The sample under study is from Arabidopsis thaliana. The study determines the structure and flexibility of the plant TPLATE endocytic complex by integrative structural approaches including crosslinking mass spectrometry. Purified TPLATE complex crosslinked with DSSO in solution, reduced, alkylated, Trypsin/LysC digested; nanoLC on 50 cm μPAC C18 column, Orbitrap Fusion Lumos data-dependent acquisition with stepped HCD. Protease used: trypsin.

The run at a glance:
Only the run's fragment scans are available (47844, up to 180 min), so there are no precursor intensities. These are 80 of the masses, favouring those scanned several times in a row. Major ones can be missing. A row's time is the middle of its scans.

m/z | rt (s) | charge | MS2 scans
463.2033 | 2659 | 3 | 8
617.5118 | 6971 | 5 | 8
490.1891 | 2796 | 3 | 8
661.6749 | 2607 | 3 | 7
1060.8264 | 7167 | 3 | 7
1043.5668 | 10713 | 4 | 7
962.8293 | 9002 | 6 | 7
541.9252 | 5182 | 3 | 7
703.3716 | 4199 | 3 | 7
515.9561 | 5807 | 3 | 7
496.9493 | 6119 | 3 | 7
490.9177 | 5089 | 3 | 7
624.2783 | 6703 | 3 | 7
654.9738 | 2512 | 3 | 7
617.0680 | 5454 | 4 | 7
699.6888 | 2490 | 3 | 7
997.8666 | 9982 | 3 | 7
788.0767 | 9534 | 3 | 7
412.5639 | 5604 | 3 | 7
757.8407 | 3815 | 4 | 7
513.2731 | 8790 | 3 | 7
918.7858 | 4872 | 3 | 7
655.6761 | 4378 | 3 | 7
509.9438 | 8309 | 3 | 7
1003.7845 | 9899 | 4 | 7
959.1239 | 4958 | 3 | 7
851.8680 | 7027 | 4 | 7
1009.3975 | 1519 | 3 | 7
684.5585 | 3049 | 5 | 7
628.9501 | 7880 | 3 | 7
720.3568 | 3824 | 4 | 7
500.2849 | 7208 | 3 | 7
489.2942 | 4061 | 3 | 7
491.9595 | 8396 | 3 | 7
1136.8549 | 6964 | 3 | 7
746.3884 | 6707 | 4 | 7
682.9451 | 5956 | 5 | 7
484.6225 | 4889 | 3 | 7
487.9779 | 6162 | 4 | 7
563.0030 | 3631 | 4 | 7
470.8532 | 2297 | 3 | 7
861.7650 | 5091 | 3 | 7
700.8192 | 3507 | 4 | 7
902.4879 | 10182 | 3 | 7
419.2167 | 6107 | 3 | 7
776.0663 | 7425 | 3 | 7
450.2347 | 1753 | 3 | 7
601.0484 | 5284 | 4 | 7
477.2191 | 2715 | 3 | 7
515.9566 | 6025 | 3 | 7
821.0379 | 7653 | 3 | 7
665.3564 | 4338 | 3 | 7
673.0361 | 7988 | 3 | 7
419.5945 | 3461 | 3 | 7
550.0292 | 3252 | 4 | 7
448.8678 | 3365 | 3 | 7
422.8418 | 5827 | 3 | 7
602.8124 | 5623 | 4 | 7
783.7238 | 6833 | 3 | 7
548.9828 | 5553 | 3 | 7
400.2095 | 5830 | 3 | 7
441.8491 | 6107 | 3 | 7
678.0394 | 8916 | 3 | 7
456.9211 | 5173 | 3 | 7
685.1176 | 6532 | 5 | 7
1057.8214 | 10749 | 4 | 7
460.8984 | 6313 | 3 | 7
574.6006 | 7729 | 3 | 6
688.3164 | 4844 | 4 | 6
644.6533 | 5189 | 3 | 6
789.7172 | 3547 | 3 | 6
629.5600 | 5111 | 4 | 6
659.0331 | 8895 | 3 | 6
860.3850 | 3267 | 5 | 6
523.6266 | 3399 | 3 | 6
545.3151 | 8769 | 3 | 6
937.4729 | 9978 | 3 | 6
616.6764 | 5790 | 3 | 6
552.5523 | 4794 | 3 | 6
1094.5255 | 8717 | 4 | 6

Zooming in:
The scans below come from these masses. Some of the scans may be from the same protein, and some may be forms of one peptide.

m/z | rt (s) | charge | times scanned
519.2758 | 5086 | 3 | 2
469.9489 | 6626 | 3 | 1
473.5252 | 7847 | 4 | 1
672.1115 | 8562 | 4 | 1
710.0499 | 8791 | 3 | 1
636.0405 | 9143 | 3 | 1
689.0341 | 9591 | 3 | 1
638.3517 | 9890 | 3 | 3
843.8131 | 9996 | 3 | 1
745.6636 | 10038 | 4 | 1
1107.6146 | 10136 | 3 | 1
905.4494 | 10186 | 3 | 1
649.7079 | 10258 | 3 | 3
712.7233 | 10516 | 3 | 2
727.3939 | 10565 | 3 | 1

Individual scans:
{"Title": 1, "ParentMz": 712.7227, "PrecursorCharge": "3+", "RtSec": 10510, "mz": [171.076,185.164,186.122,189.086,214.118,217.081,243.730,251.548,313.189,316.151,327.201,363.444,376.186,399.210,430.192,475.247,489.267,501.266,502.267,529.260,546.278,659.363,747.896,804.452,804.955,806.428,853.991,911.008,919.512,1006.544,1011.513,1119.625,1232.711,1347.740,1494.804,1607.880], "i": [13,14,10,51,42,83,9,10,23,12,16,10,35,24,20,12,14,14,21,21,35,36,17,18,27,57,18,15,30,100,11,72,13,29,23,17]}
Best candidate: SEVNVLFDILSIFLFHSR, probability 99%
Protein: Phosphatidylinositol 3-and 4-kinase family protein with FAT domain-containing protein (TRA1A, F4IPJ1)
Peak assignments:
y(3) 399.210
y(4) 546.278
y(5) 659.363
y(6) 806.428
y(7) 919.512
y(8) 1006.544
y(9) 1119.625
y(10) 1232.711
y(11) 1347.740
y(12) 1494.804
y(13) 1607.880
y(13)^2 804.452
y(14)^2 853.991
y(15)^2 911.008
b(2) 217.081
b(3) 316.151
b(4) 430.192
b(5) 529.260
a(2) 189.086
a(5) 501.266
internal VN-28 186.122
internal VN 214.118
internal VNV 313.189
internal NVL 327.201
internal LFD 376.186
internal LFDI 489.267
y(13)^2+i 804.955

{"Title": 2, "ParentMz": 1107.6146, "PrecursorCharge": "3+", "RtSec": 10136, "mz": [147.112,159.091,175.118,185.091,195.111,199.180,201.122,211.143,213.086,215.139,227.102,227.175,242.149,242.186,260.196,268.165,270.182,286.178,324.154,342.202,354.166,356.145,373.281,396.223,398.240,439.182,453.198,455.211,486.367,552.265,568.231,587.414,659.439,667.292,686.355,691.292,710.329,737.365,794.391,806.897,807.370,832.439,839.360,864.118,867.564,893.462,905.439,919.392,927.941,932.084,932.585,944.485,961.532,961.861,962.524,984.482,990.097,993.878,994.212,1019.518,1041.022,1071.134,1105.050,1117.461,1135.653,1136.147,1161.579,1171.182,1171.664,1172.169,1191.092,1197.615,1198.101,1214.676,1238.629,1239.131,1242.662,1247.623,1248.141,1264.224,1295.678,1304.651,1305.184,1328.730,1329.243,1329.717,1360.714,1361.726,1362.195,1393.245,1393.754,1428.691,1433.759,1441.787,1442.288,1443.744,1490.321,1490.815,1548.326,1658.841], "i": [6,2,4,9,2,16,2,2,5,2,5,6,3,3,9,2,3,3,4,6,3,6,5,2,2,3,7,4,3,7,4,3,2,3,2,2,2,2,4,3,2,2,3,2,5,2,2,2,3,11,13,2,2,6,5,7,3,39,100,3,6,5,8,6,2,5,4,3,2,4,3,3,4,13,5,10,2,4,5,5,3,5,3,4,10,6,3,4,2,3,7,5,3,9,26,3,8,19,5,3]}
Best candidate: LLDPPEEVSAEYDEPLRIELLQLATLLLK, probability 99%
Protein: Phosphatidylinositol 3-and 4-kinase family protein with FAT domain-containing protein (TRA1A, F4IPJ1)
Peak assignments:
y(1) 147.112
y(2) 260.196
y(3) 373.281
y(4) 486.367
y(5) 587.414
y(15)^2 867.564
y(16)^2 932.084
y(18)^2 1071.134
y(19)^2 1135.653
y(20)^2 1171.182
y(21)^2 1214.676
y(22)^2 1264.224
y(23)^2 1328.730
y(24)^2 1393.245
y(25)^2 1441.787
y(26)^2 1490.321
y(26)^3 993.878
b(2) 227.175
b(3) 342.202
b(7) 794.391
b(8) 893.462
y(2)-18 242.186
a(2) 199.180
internal LAT-18 268.165
internal LAT 286.178
internal PPE 324.154
internal PEE 356.145
internal DPPE 439.182
internal PPEE 453.198
internal PEEV 455.211
internal PPEEV 552.265
y(16)^2+i 932.585
y(26)^3+i 994.212
y(19)^2+i 1136.147
y(23)^2+i 1329.243
y(24)^2+i 1393.754
y(25)^2+i 1442.288
y(26)^2+i 1490.815

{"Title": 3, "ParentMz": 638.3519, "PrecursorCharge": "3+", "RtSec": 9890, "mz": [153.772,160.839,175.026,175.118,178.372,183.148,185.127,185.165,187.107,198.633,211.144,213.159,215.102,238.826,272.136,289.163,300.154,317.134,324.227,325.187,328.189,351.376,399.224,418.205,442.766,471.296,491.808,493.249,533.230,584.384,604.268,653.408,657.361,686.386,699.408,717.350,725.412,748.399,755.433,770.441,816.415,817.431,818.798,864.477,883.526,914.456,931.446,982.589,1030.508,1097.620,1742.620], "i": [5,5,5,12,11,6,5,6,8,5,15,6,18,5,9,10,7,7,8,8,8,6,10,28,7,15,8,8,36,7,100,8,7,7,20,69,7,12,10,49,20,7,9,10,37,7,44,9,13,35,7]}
Best candidate: PLIFLDALVDVLADENR, probability 99%
Protein: Phosphatidylinositol 3-and 4-kinase family protein with FAT domain-containing protein (TRA1A, F4IPJ1)
Peak assignments:
y(1) 175.118
y(2) 289.163
y(3) 418.205
y(4) 533.230
y(5) 604.268
y(6) 717.350
y(7) 816.415
y(8) 931.446
y(9) 1030.508
b(2) 211.144
b(3) 324.227
b(4) 471.296
b(5) 584.384
b(6) 699.408
b(7) 770.441
b(8) 883.526
b(9) 982.589
b(10) 1097.620
y(2)-17 272.136
a(2) 183.148
internal AL 185.127
internal LV-28 185.165
internal VD-28 187.107
internal LV 213.159
internal VD 215.102
internal LDA 300.154
internal DALV 399.224

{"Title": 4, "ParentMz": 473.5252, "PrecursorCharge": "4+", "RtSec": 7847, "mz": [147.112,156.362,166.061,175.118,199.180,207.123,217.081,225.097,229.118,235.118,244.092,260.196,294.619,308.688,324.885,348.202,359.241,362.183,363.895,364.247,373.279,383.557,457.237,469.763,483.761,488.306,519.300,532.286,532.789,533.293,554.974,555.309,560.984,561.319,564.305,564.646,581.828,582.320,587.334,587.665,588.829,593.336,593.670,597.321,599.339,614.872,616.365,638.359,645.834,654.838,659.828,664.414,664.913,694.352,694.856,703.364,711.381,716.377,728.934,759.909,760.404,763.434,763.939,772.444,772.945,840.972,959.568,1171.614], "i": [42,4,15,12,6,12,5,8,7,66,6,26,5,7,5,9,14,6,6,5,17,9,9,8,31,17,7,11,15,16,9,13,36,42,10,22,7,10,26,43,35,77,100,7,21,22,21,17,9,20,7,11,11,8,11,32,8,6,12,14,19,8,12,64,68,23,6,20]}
Best candidate: LPHSEVLRPFVQDLLK, probability 99%
Protein: Phosphatidylinositol 3-and 4-kinase family protein with FAT domain-containing protein (TRA1A, F4IPJ1)
Peak assignments:
y(1) 147.112
y(2) 260.196
y(3) 373.279
y(4) 488.306
y(5) 616.365
y(5)^2 308.688
y(10)^2 614.872
y(11)^2 664.414
y(12)^2 728.934
y(13)^2 772.444
y(14)^2 840.972
y(14)^3 560.984
y(15)^3 593.336
b(3) 348.202
b(10)^2 588.829
b(11)^2 638.359
b(13)^2 759.909
y(5)-17 599.339
y(13)-18^2 763.434
y(13)-17^2 763.939
y(14)^3+i 561.319
y(15)^3+i 593.670
y(11)^2+i 664.913
b(13)^2+i 760.404
y(13)^2+i 772.945

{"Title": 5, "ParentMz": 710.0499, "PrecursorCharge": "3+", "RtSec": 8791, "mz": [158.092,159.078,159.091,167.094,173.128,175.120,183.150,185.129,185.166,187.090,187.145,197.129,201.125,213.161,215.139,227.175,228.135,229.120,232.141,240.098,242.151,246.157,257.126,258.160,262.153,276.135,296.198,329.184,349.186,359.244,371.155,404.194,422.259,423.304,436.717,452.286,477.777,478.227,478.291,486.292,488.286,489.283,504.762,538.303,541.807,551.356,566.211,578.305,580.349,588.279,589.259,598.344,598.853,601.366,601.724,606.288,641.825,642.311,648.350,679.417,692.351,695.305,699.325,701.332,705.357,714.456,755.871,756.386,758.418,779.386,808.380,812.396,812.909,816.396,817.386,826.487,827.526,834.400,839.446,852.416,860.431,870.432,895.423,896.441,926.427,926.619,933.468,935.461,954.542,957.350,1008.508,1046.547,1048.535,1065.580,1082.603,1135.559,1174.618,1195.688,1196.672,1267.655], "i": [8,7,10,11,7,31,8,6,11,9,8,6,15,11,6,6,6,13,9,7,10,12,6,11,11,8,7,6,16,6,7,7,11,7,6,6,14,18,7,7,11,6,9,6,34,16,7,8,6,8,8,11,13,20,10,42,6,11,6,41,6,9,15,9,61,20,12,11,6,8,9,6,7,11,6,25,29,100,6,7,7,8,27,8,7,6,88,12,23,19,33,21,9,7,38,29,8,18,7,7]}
Best candidate: VPLLQQFQQLVEVQESSR, probability 98%
Protein: a variant or close relative of Phosphatidylinositol 3-and 4-kinase family protein with FAT domain-containing protein (TRA1A, F4IPJ1)
Peak assignments:
y(1) 175.120
y(2) 262.153
y(3) 349.186
y(4) 478.227
y(5) 606.288
y(6) 705.357
y(7) 834.400
y(8) 933.468
y(9) 1046.547
y(10) 1174.618
b(2) 197.129
b(4) 423.304
b(5) 551.356
b(6) 679.417
b(7) 826.487
b(8) 954.542
b(9) 1082.603
b(10) 1195.688
y(1)-17 158.092
y(5)-18 588.279
y(5)-17 589.259
y(7)-18 816.396
b(9)-17 1065.580
internal LV-28 185.166
internal VE-28 201.125
internal LV 213.161
internal LL 227.175
internal VQ 228.135
internal VE 229.120
internal LQ 242.151
internal QQ 257.126
internal QF 276.135
internal QQF 404.194
internal PLLQ 452.286
internal PLLQQ 580.349

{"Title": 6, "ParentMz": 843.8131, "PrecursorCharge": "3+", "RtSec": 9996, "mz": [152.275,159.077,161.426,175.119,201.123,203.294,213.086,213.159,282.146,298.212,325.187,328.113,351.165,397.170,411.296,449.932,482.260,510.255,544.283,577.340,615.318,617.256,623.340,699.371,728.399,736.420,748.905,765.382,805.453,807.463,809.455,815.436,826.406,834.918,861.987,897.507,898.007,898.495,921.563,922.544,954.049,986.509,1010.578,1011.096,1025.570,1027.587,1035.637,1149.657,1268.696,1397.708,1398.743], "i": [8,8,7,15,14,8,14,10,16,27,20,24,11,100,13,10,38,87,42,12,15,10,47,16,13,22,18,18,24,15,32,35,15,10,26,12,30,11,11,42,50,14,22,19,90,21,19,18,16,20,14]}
Best candidate: [Gln->pyro-Glu]-QGLDLLLAILVEDKPISLAPNSAR, probability 99%
Protein: Phosphatidylinositol 3-and 4-kinase family protein with FAT domain-containing protein (TRA1A, F4IPJ1)
Peak assignments:
y(1) 175.119
y(5) 544.283
y(6) 615.318
y(7) 728.399
y(8) 815.436
y(10) 1025.570
y(11)^2 577.340
y(12) 1268.696
y(13)^2 699.371
y(14)^2 748.905
y(15)^2 805.453
y(16)^2 861.987
y(17)^2 897.507
y(18)^2 954.049
b(3) 282.146
b(4) 397.170
b(5) 510.255
b(6) 623.340
b(7) 736.420
b(8) 807.463
a(5) 482.260
internal SA 159.077
internal IS 201.123
internal LV 213.159
internal LLA 298.212
internal LLLA 411.296

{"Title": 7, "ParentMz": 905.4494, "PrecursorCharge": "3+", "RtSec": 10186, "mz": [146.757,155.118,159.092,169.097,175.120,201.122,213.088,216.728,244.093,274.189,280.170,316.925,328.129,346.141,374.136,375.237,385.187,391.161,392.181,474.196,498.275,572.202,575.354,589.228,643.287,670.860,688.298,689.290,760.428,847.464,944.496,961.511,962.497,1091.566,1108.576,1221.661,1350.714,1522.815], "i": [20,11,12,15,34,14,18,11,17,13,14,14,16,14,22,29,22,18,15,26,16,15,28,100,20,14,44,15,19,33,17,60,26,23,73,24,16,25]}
Best candidate: [Gln->pyro-Glu]-QSFQDVVEYLATELFNSNASITVR, probability 99%
Protein: a variant or close relative of Phosphatidylinositol 3-and 4-kinase family protein with FAT domain-containing protein (TRA1A, F4IPJ1)
Peak assignments:
y(1) 175.120
y(2) 274.189
y(3) 375.237
y(5) 575.354
y(7) 760.428
y(8) 847.464
y(9) 961.511
y(10) 1108.576
y(11) 1221.661
y(12) 1350.714
b(3) 346.141
b(4) 474.196
b(5) 589.228
b(6) 688.298
b(3)-18 328.129
b(5)-17 572.202
internal SI 201.122
internal QD 244.093
internal FQD 391.161
internal VEY 392.181

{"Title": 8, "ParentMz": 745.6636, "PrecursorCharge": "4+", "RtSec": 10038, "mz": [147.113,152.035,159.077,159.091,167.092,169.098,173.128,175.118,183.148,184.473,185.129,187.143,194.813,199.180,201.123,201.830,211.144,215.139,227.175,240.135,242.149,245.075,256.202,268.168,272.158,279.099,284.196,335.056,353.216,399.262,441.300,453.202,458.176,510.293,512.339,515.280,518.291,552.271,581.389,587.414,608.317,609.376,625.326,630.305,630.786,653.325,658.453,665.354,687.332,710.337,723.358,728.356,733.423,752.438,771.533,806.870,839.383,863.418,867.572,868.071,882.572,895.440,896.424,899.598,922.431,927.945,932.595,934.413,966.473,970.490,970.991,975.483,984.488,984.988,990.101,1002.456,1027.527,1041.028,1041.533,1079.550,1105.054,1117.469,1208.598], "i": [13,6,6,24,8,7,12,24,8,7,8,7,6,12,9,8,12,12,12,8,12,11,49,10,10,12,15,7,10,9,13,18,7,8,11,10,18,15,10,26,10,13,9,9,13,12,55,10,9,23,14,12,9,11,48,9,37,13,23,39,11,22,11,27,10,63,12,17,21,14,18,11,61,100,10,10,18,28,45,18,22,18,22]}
Relative to scan 2, this peptide measures about 341.20 Da lighter. Shared peaks include that scan's y(1), y(5) and y(15)^2. Moved by the same mass: that scan's b(7) to 453.202 (b(4) here), b(8) to 552.271 (b(5) here).
Best candidate: PPEEVSAEYDEPLRIELLQLATLLLK, probability 99%
Protein: Phosphatidylinositol 3-and 4-kinase family protein with FAT domain-containing protein (TRA1A, F4IPJ1)
Peak assignments:
y(1) 147.113
y(3)^2 187.143
y(5) 587.414
y(6) 658.453
y(7) 771.533
y(8) 899.598
y(15)^2 867.572
b(4) 453.202
b(5) 552.271
b(7) 710.337
b(8) 839.383
b(9) 1002.456
b(10) 1117.469
b(14)^2 806.870
b(15)^2 863.418
b(16)^2 927.945
b(17)^2 984.488
b(18)^2 1041.028
b(19)^2 1105.054
y(8)-17 882.572
y(8)-18^2 441.300
b(17)-18^2 975.483
internal LATL 399.262
internal PLRIE 609.376
y(15)^2+i 868.071
b(17)^2+i 984.988
b(18)^2+i 1041.533

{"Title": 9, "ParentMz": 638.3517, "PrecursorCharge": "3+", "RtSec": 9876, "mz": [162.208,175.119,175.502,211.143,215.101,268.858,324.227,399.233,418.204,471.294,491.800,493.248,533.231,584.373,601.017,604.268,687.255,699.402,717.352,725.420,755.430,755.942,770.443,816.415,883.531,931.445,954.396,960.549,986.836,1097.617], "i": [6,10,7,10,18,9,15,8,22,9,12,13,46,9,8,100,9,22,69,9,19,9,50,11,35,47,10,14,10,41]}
The same precursor as scan 3 and at about the same time. Recurring here: scan 3's b(10), y(1), y(3), y(4), y(5), y(6), y(7) and y(8).
Best candidate: PLIFLDALVDVLADENR, probability 99%
Protein: Phosphatidylinositol 3-and 4-kinase family protein with FAT domain-containing protein (TRA1A, F4IPJ1)
Peak assignments:
y(1) 175.119
y(3) 418.204
y(4) 533.231
y(5) 604.268
y(6) 717.352
y(7) 816.415
y(8) 931.445
b(2) 211.143
b(3) 324.227
b(4) 471.294
b(5) 584.373
b(6) 699.402
b(7) 770.443
b(8) 883.531
b(10) 1097.617
internal VD 215.101

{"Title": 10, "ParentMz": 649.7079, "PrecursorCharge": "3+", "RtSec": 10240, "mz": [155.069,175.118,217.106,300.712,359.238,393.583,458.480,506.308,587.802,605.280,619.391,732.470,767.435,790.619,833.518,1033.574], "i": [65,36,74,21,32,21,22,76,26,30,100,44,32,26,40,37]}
Best candidate: AALNALNVFAETLLFLAR, probability 90%
Protein: Phosphatidylinositol 3-and 4-kinase family protein with FAT domain-containing protein (TRA1A, F4IPJ1)
Peak assignments:
y(1) 175.118
y(3) 359.238
y(4) 506.308
y(5) 619.391
y(6) 732.470
y(7) 833.518
b(8) 767.435

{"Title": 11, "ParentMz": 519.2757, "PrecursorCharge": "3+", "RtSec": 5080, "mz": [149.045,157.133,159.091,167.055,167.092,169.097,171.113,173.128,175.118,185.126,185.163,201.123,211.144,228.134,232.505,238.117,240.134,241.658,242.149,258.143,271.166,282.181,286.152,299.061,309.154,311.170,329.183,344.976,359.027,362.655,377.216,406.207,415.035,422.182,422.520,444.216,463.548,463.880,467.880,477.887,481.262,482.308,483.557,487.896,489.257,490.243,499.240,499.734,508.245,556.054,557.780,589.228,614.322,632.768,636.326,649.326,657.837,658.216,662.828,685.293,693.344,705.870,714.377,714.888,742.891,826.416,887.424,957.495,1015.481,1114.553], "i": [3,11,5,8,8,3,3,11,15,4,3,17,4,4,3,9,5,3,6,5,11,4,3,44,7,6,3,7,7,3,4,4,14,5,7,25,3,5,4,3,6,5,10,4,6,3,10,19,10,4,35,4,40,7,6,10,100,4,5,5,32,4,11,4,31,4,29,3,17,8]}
Best candidate: AGLSLVQH[Carbamidomethyl]GFWQR, probability 90%
Protein: Phosphatidylinositol 3-and 4-kinase family protein with FAT domain-containing protein (TRA1A, F4IPJ1)
Peak assignments:
y(1) 175.118
y(3) 489.257
y(4) 636.326
y(5) 693.344
y(6) 887.424
y(6)^2 444.216
y(7) 1015.481
y(7)^2 508.245
y(8) 1114.553
y(8)^2 557.780
y(9)^2 614.322
y(10)^2 657.837
y(11)^2 714.377
y(12)^2 742.891
b(3) 242.149
b(4) 329.183
y(2)-17 286.152
y(7)-17^2 499.734
y(10)-17^2 649.326
y(11)-17^2 705.870
b(4)-18 311.170
internal GL 171.113
internal LS-28 173.128
internal LS 201.123
internal VQ 228.134
internal GLS-18 240.134
internal GLS 258.143
immonium W 159.091

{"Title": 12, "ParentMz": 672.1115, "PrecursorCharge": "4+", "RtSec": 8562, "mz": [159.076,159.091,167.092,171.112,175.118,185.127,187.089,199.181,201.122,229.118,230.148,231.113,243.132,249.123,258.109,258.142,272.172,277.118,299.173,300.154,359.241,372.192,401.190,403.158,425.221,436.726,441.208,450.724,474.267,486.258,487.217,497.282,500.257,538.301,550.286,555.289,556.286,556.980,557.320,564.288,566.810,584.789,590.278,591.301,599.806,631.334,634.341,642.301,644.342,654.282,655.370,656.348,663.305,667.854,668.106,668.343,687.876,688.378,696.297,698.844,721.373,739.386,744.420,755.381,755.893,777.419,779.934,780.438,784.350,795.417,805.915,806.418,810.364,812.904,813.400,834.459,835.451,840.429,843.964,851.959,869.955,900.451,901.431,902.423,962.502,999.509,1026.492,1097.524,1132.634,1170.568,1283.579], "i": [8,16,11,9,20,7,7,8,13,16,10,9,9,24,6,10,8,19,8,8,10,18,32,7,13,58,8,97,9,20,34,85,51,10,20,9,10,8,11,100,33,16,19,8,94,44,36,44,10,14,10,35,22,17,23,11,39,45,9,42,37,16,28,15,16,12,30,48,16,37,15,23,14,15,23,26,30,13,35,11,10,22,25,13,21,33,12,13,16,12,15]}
Best candidate: [Gln->pyro-Glu]-QQGHRPNVVQALLEGLQLSHPQPR, probability 99%
Protein: Phosphatidylinositol 3-and 4-kinase family protein with FAT domain-containing protein (TRA1A, F4IPJ1)
Peak assignments:
y(1) 175.118
y(2) 272.172
y(4) 497.282
y(5) 634.341
y(6) 721.373
y(7) 834.459
y(8) 962.502
y(9)^2 538.301
y(10) 1132.634
y(10)^2 566.810
y(11)^2 631.334
y(12)^2 687.876
y(13)^2 744.420
y(14)^2 779.934
y(15)^2 843.964
b(5) 590.278
b(7)^2 401.190
b(8) 900.451
b(8)^2 450.724
b(9) 999.509
b(9)^2 500.257
b(10)^2 564.288
b(11)^2 599.806
b(12)^2 656.348
b(14)^2 777.419
b(15)^2 805.915
y(15)-17^2 835.451
b(7)-17 784.350
b(10)-18^2 555.289
b(11)-17^2 591.301
p-17^4 667.854
internal GL 171.112
internal AL 185.127
internal LS 201.122
internal LE 243.132
internal VQA 299.173
internal LEG 300.154
p-17^4+i 668.106
y(12)^2+i 688.378
y(14)^2+i 780.438
b(15)^2+i 806.418
Looks chimeric with: EFLDLIDAADATGHADIAR [z=3] - b(2) 277.118, y(3) 359.241, y(4) 474.267, y(7) 739.386, y(8) 840.429, y(10) 1026.492, y(11) 1097.524

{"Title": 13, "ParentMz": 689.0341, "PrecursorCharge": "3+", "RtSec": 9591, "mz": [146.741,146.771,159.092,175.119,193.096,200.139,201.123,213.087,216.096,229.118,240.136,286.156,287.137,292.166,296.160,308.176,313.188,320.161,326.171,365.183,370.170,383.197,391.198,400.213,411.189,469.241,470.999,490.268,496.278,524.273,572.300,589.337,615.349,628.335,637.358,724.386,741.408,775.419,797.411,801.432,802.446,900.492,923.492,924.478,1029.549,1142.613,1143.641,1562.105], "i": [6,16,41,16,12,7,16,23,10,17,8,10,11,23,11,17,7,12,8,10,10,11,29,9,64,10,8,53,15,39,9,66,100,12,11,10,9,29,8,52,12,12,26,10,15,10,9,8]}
Best candidate: [Gln->pyro-Glu]-QALDLLSQALEVWPSANVK, probability 99%
Protein: Phosphatidylinositol 3-and 4-kinase family protein with FAT domain-containing protein (TRA1A, F4IPJ1)
Peak assignments:
y(6) 615.349
y(6)^2 308.176
y(7) 801.432
y(8) 900.492
y(9) 1029.549
y(10) 1142.613
b(3) 296.160
b(4) 411.189
b(5) 524.273
b(6) 637.358
b(7) 724.386
b(9) 923.492
a(4) 383.197
a(5) 496.278
internal LS 201.123
internal LD 229.118
internal VW 286.156
internal SQA 287.137
internal QAL 313.188
internal PSAN 370.170
internal PSANV 469.241
immonium W 159.092

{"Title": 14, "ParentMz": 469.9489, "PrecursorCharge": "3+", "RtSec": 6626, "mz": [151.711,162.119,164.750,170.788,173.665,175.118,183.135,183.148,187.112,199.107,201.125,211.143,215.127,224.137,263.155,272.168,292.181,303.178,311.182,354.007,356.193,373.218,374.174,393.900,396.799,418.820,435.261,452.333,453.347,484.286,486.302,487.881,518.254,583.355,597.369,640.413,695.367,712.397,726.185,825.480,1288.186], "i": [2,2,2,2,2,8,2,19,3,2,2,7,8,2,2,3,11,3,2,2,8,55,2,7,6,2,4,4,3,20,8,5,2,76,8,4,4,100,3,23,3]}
Best candidate: RLVDLDLPIPTR, probability 99%
Protein: Phosphatidylinositol 3-and 4-kinase family protein with FAT domain-containing protein (TRA1A, F4IPJ1)
Peak assignments:
y(1) 175.118
y(3) 373.218
y(3)^2 187.112
y(4) 486.302
y(5) 583.355
y(5)^2 292.181
b(4) 484.286
b(5) 597.369
b(6) 712.397
b(7) 825.480
y(3)-17 356.193
b(6)-17 695.367
internal LP-28 183.148
internal PT 199.107
internal LP 211.143

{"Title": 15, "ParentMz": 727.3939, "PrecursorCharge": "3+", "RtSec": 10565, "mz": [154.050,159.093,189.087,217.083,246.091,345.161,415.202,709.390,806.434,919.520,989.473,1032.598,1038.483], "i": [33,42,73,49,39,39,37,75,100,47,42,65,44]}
Best candidate: SEMNVLFDVLLIFLFHSR, probability 60%
Protein: a variant or close relative of Phosphatidylinositol 3-and 4-kinase family protein with FAT domain-containing protein (TRA1A, F4IPJ1), if the peptide is right
Peak assignments:
y(6) 806.434
y(7) 919.520
y(8) 1032.598
b(2) 217.083
a(2) 189.087
internal MN 246.091
internal MNV 345.161

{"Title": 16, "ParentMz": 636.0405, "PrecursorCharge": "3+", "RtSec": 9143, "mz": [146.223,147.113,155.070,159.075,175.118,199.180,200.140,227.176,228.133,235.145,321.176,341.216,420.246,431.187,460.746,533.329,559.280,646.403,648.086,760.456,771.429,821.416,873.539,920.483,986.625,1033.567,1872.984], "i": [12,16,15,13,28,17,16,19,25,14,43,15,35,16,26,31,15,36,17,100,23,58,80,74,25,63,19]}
Best candidate: VYKPFADVLINLLVSSK, probability 99%
Protein: Phosphatidylinositol 3-and 4-kinase family protein with FAT domain-containing protein (TRA1A, F4IPJ1)
Peak assignments:
y(1) 147.113
y(3) 321.176
y(4) 420.246
y(5) 533.329
y(6) 646.403
y(7) 760.456
y(8) 873.539
y(9) 986.625
b(7) 821.416
b(8) 920.483
b(8)^2 460.746
b(9) 1033.567
a(2) 235.145
internal LI-28 199.180
internal IN-28 200.140
internal LI 227.176
internal IN 228.133
internal LIN 341.216

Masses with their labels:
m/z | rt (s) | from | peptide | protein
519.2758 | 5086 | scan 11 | AGLSLVQH[Carbamidomethyl]GFWQR | TRA1A
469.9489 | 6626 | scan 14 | RLVDLDLPIPTR | TRA1A
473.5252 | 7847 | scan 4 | LPHSEVLRPFVQDLLK | TRA1A
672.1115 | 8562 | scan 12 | [Gln->pyro-Glu]-QQGHRPNVVQALLEGLQLSHPQPR | TRA1A
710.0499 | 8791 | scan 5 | VPLLQQFQQLVEVQESSR | a variant or close relative of TRA1A
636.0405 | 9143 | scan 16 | VYKPFADVLINLLVSSK | TRA1A
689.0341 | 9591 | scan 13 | [Gln->pyro-Glu]-QALDLLSQALEVWPSANVK | TRA1A
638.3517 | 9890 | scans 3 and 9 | PLIFLDALVDVLADENR | TRA1A
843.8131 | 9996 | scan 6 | [Gln->pyro-Glu]-QGLDLLLAILVEDKPISLAPNSAR | TRA1A
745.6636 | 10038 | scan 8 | PPEEVSAEYDEPLRIELLQLATLLLK | TRA1A
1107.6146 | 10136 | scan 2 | LLDPPEEVSAEYDEPLRIELLQLATLLLK | TRA1A
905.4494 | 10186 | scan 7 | [Gln->pyro-Glu]-QSFQDVVEYLATELFNSNASITVR | a variant or close relative of TRA1A
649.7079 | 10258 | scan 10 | AALNALNVFAETLLFLAR | TRA1A
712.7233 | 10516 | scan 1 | SEVNVLFDILSIFLFHSR | TRA1A
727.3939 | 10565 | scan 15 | SEMNVLFDVLLIFLFHSR (uncertain) | a variant or close relative of TRA1A, if the peptide is right

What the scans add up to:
- Scans 1, 2, 3, 4, 5, 6, 7, 8, 9, 10, 11, 12, 13, 14 and 16: 14 peptides of Phosphatidylinositol 3-and 4-kinase family protein with FAT domain-containing protein (TRA1A, F4IPJ1) or of its close relatives. Scan 15 may belong here too.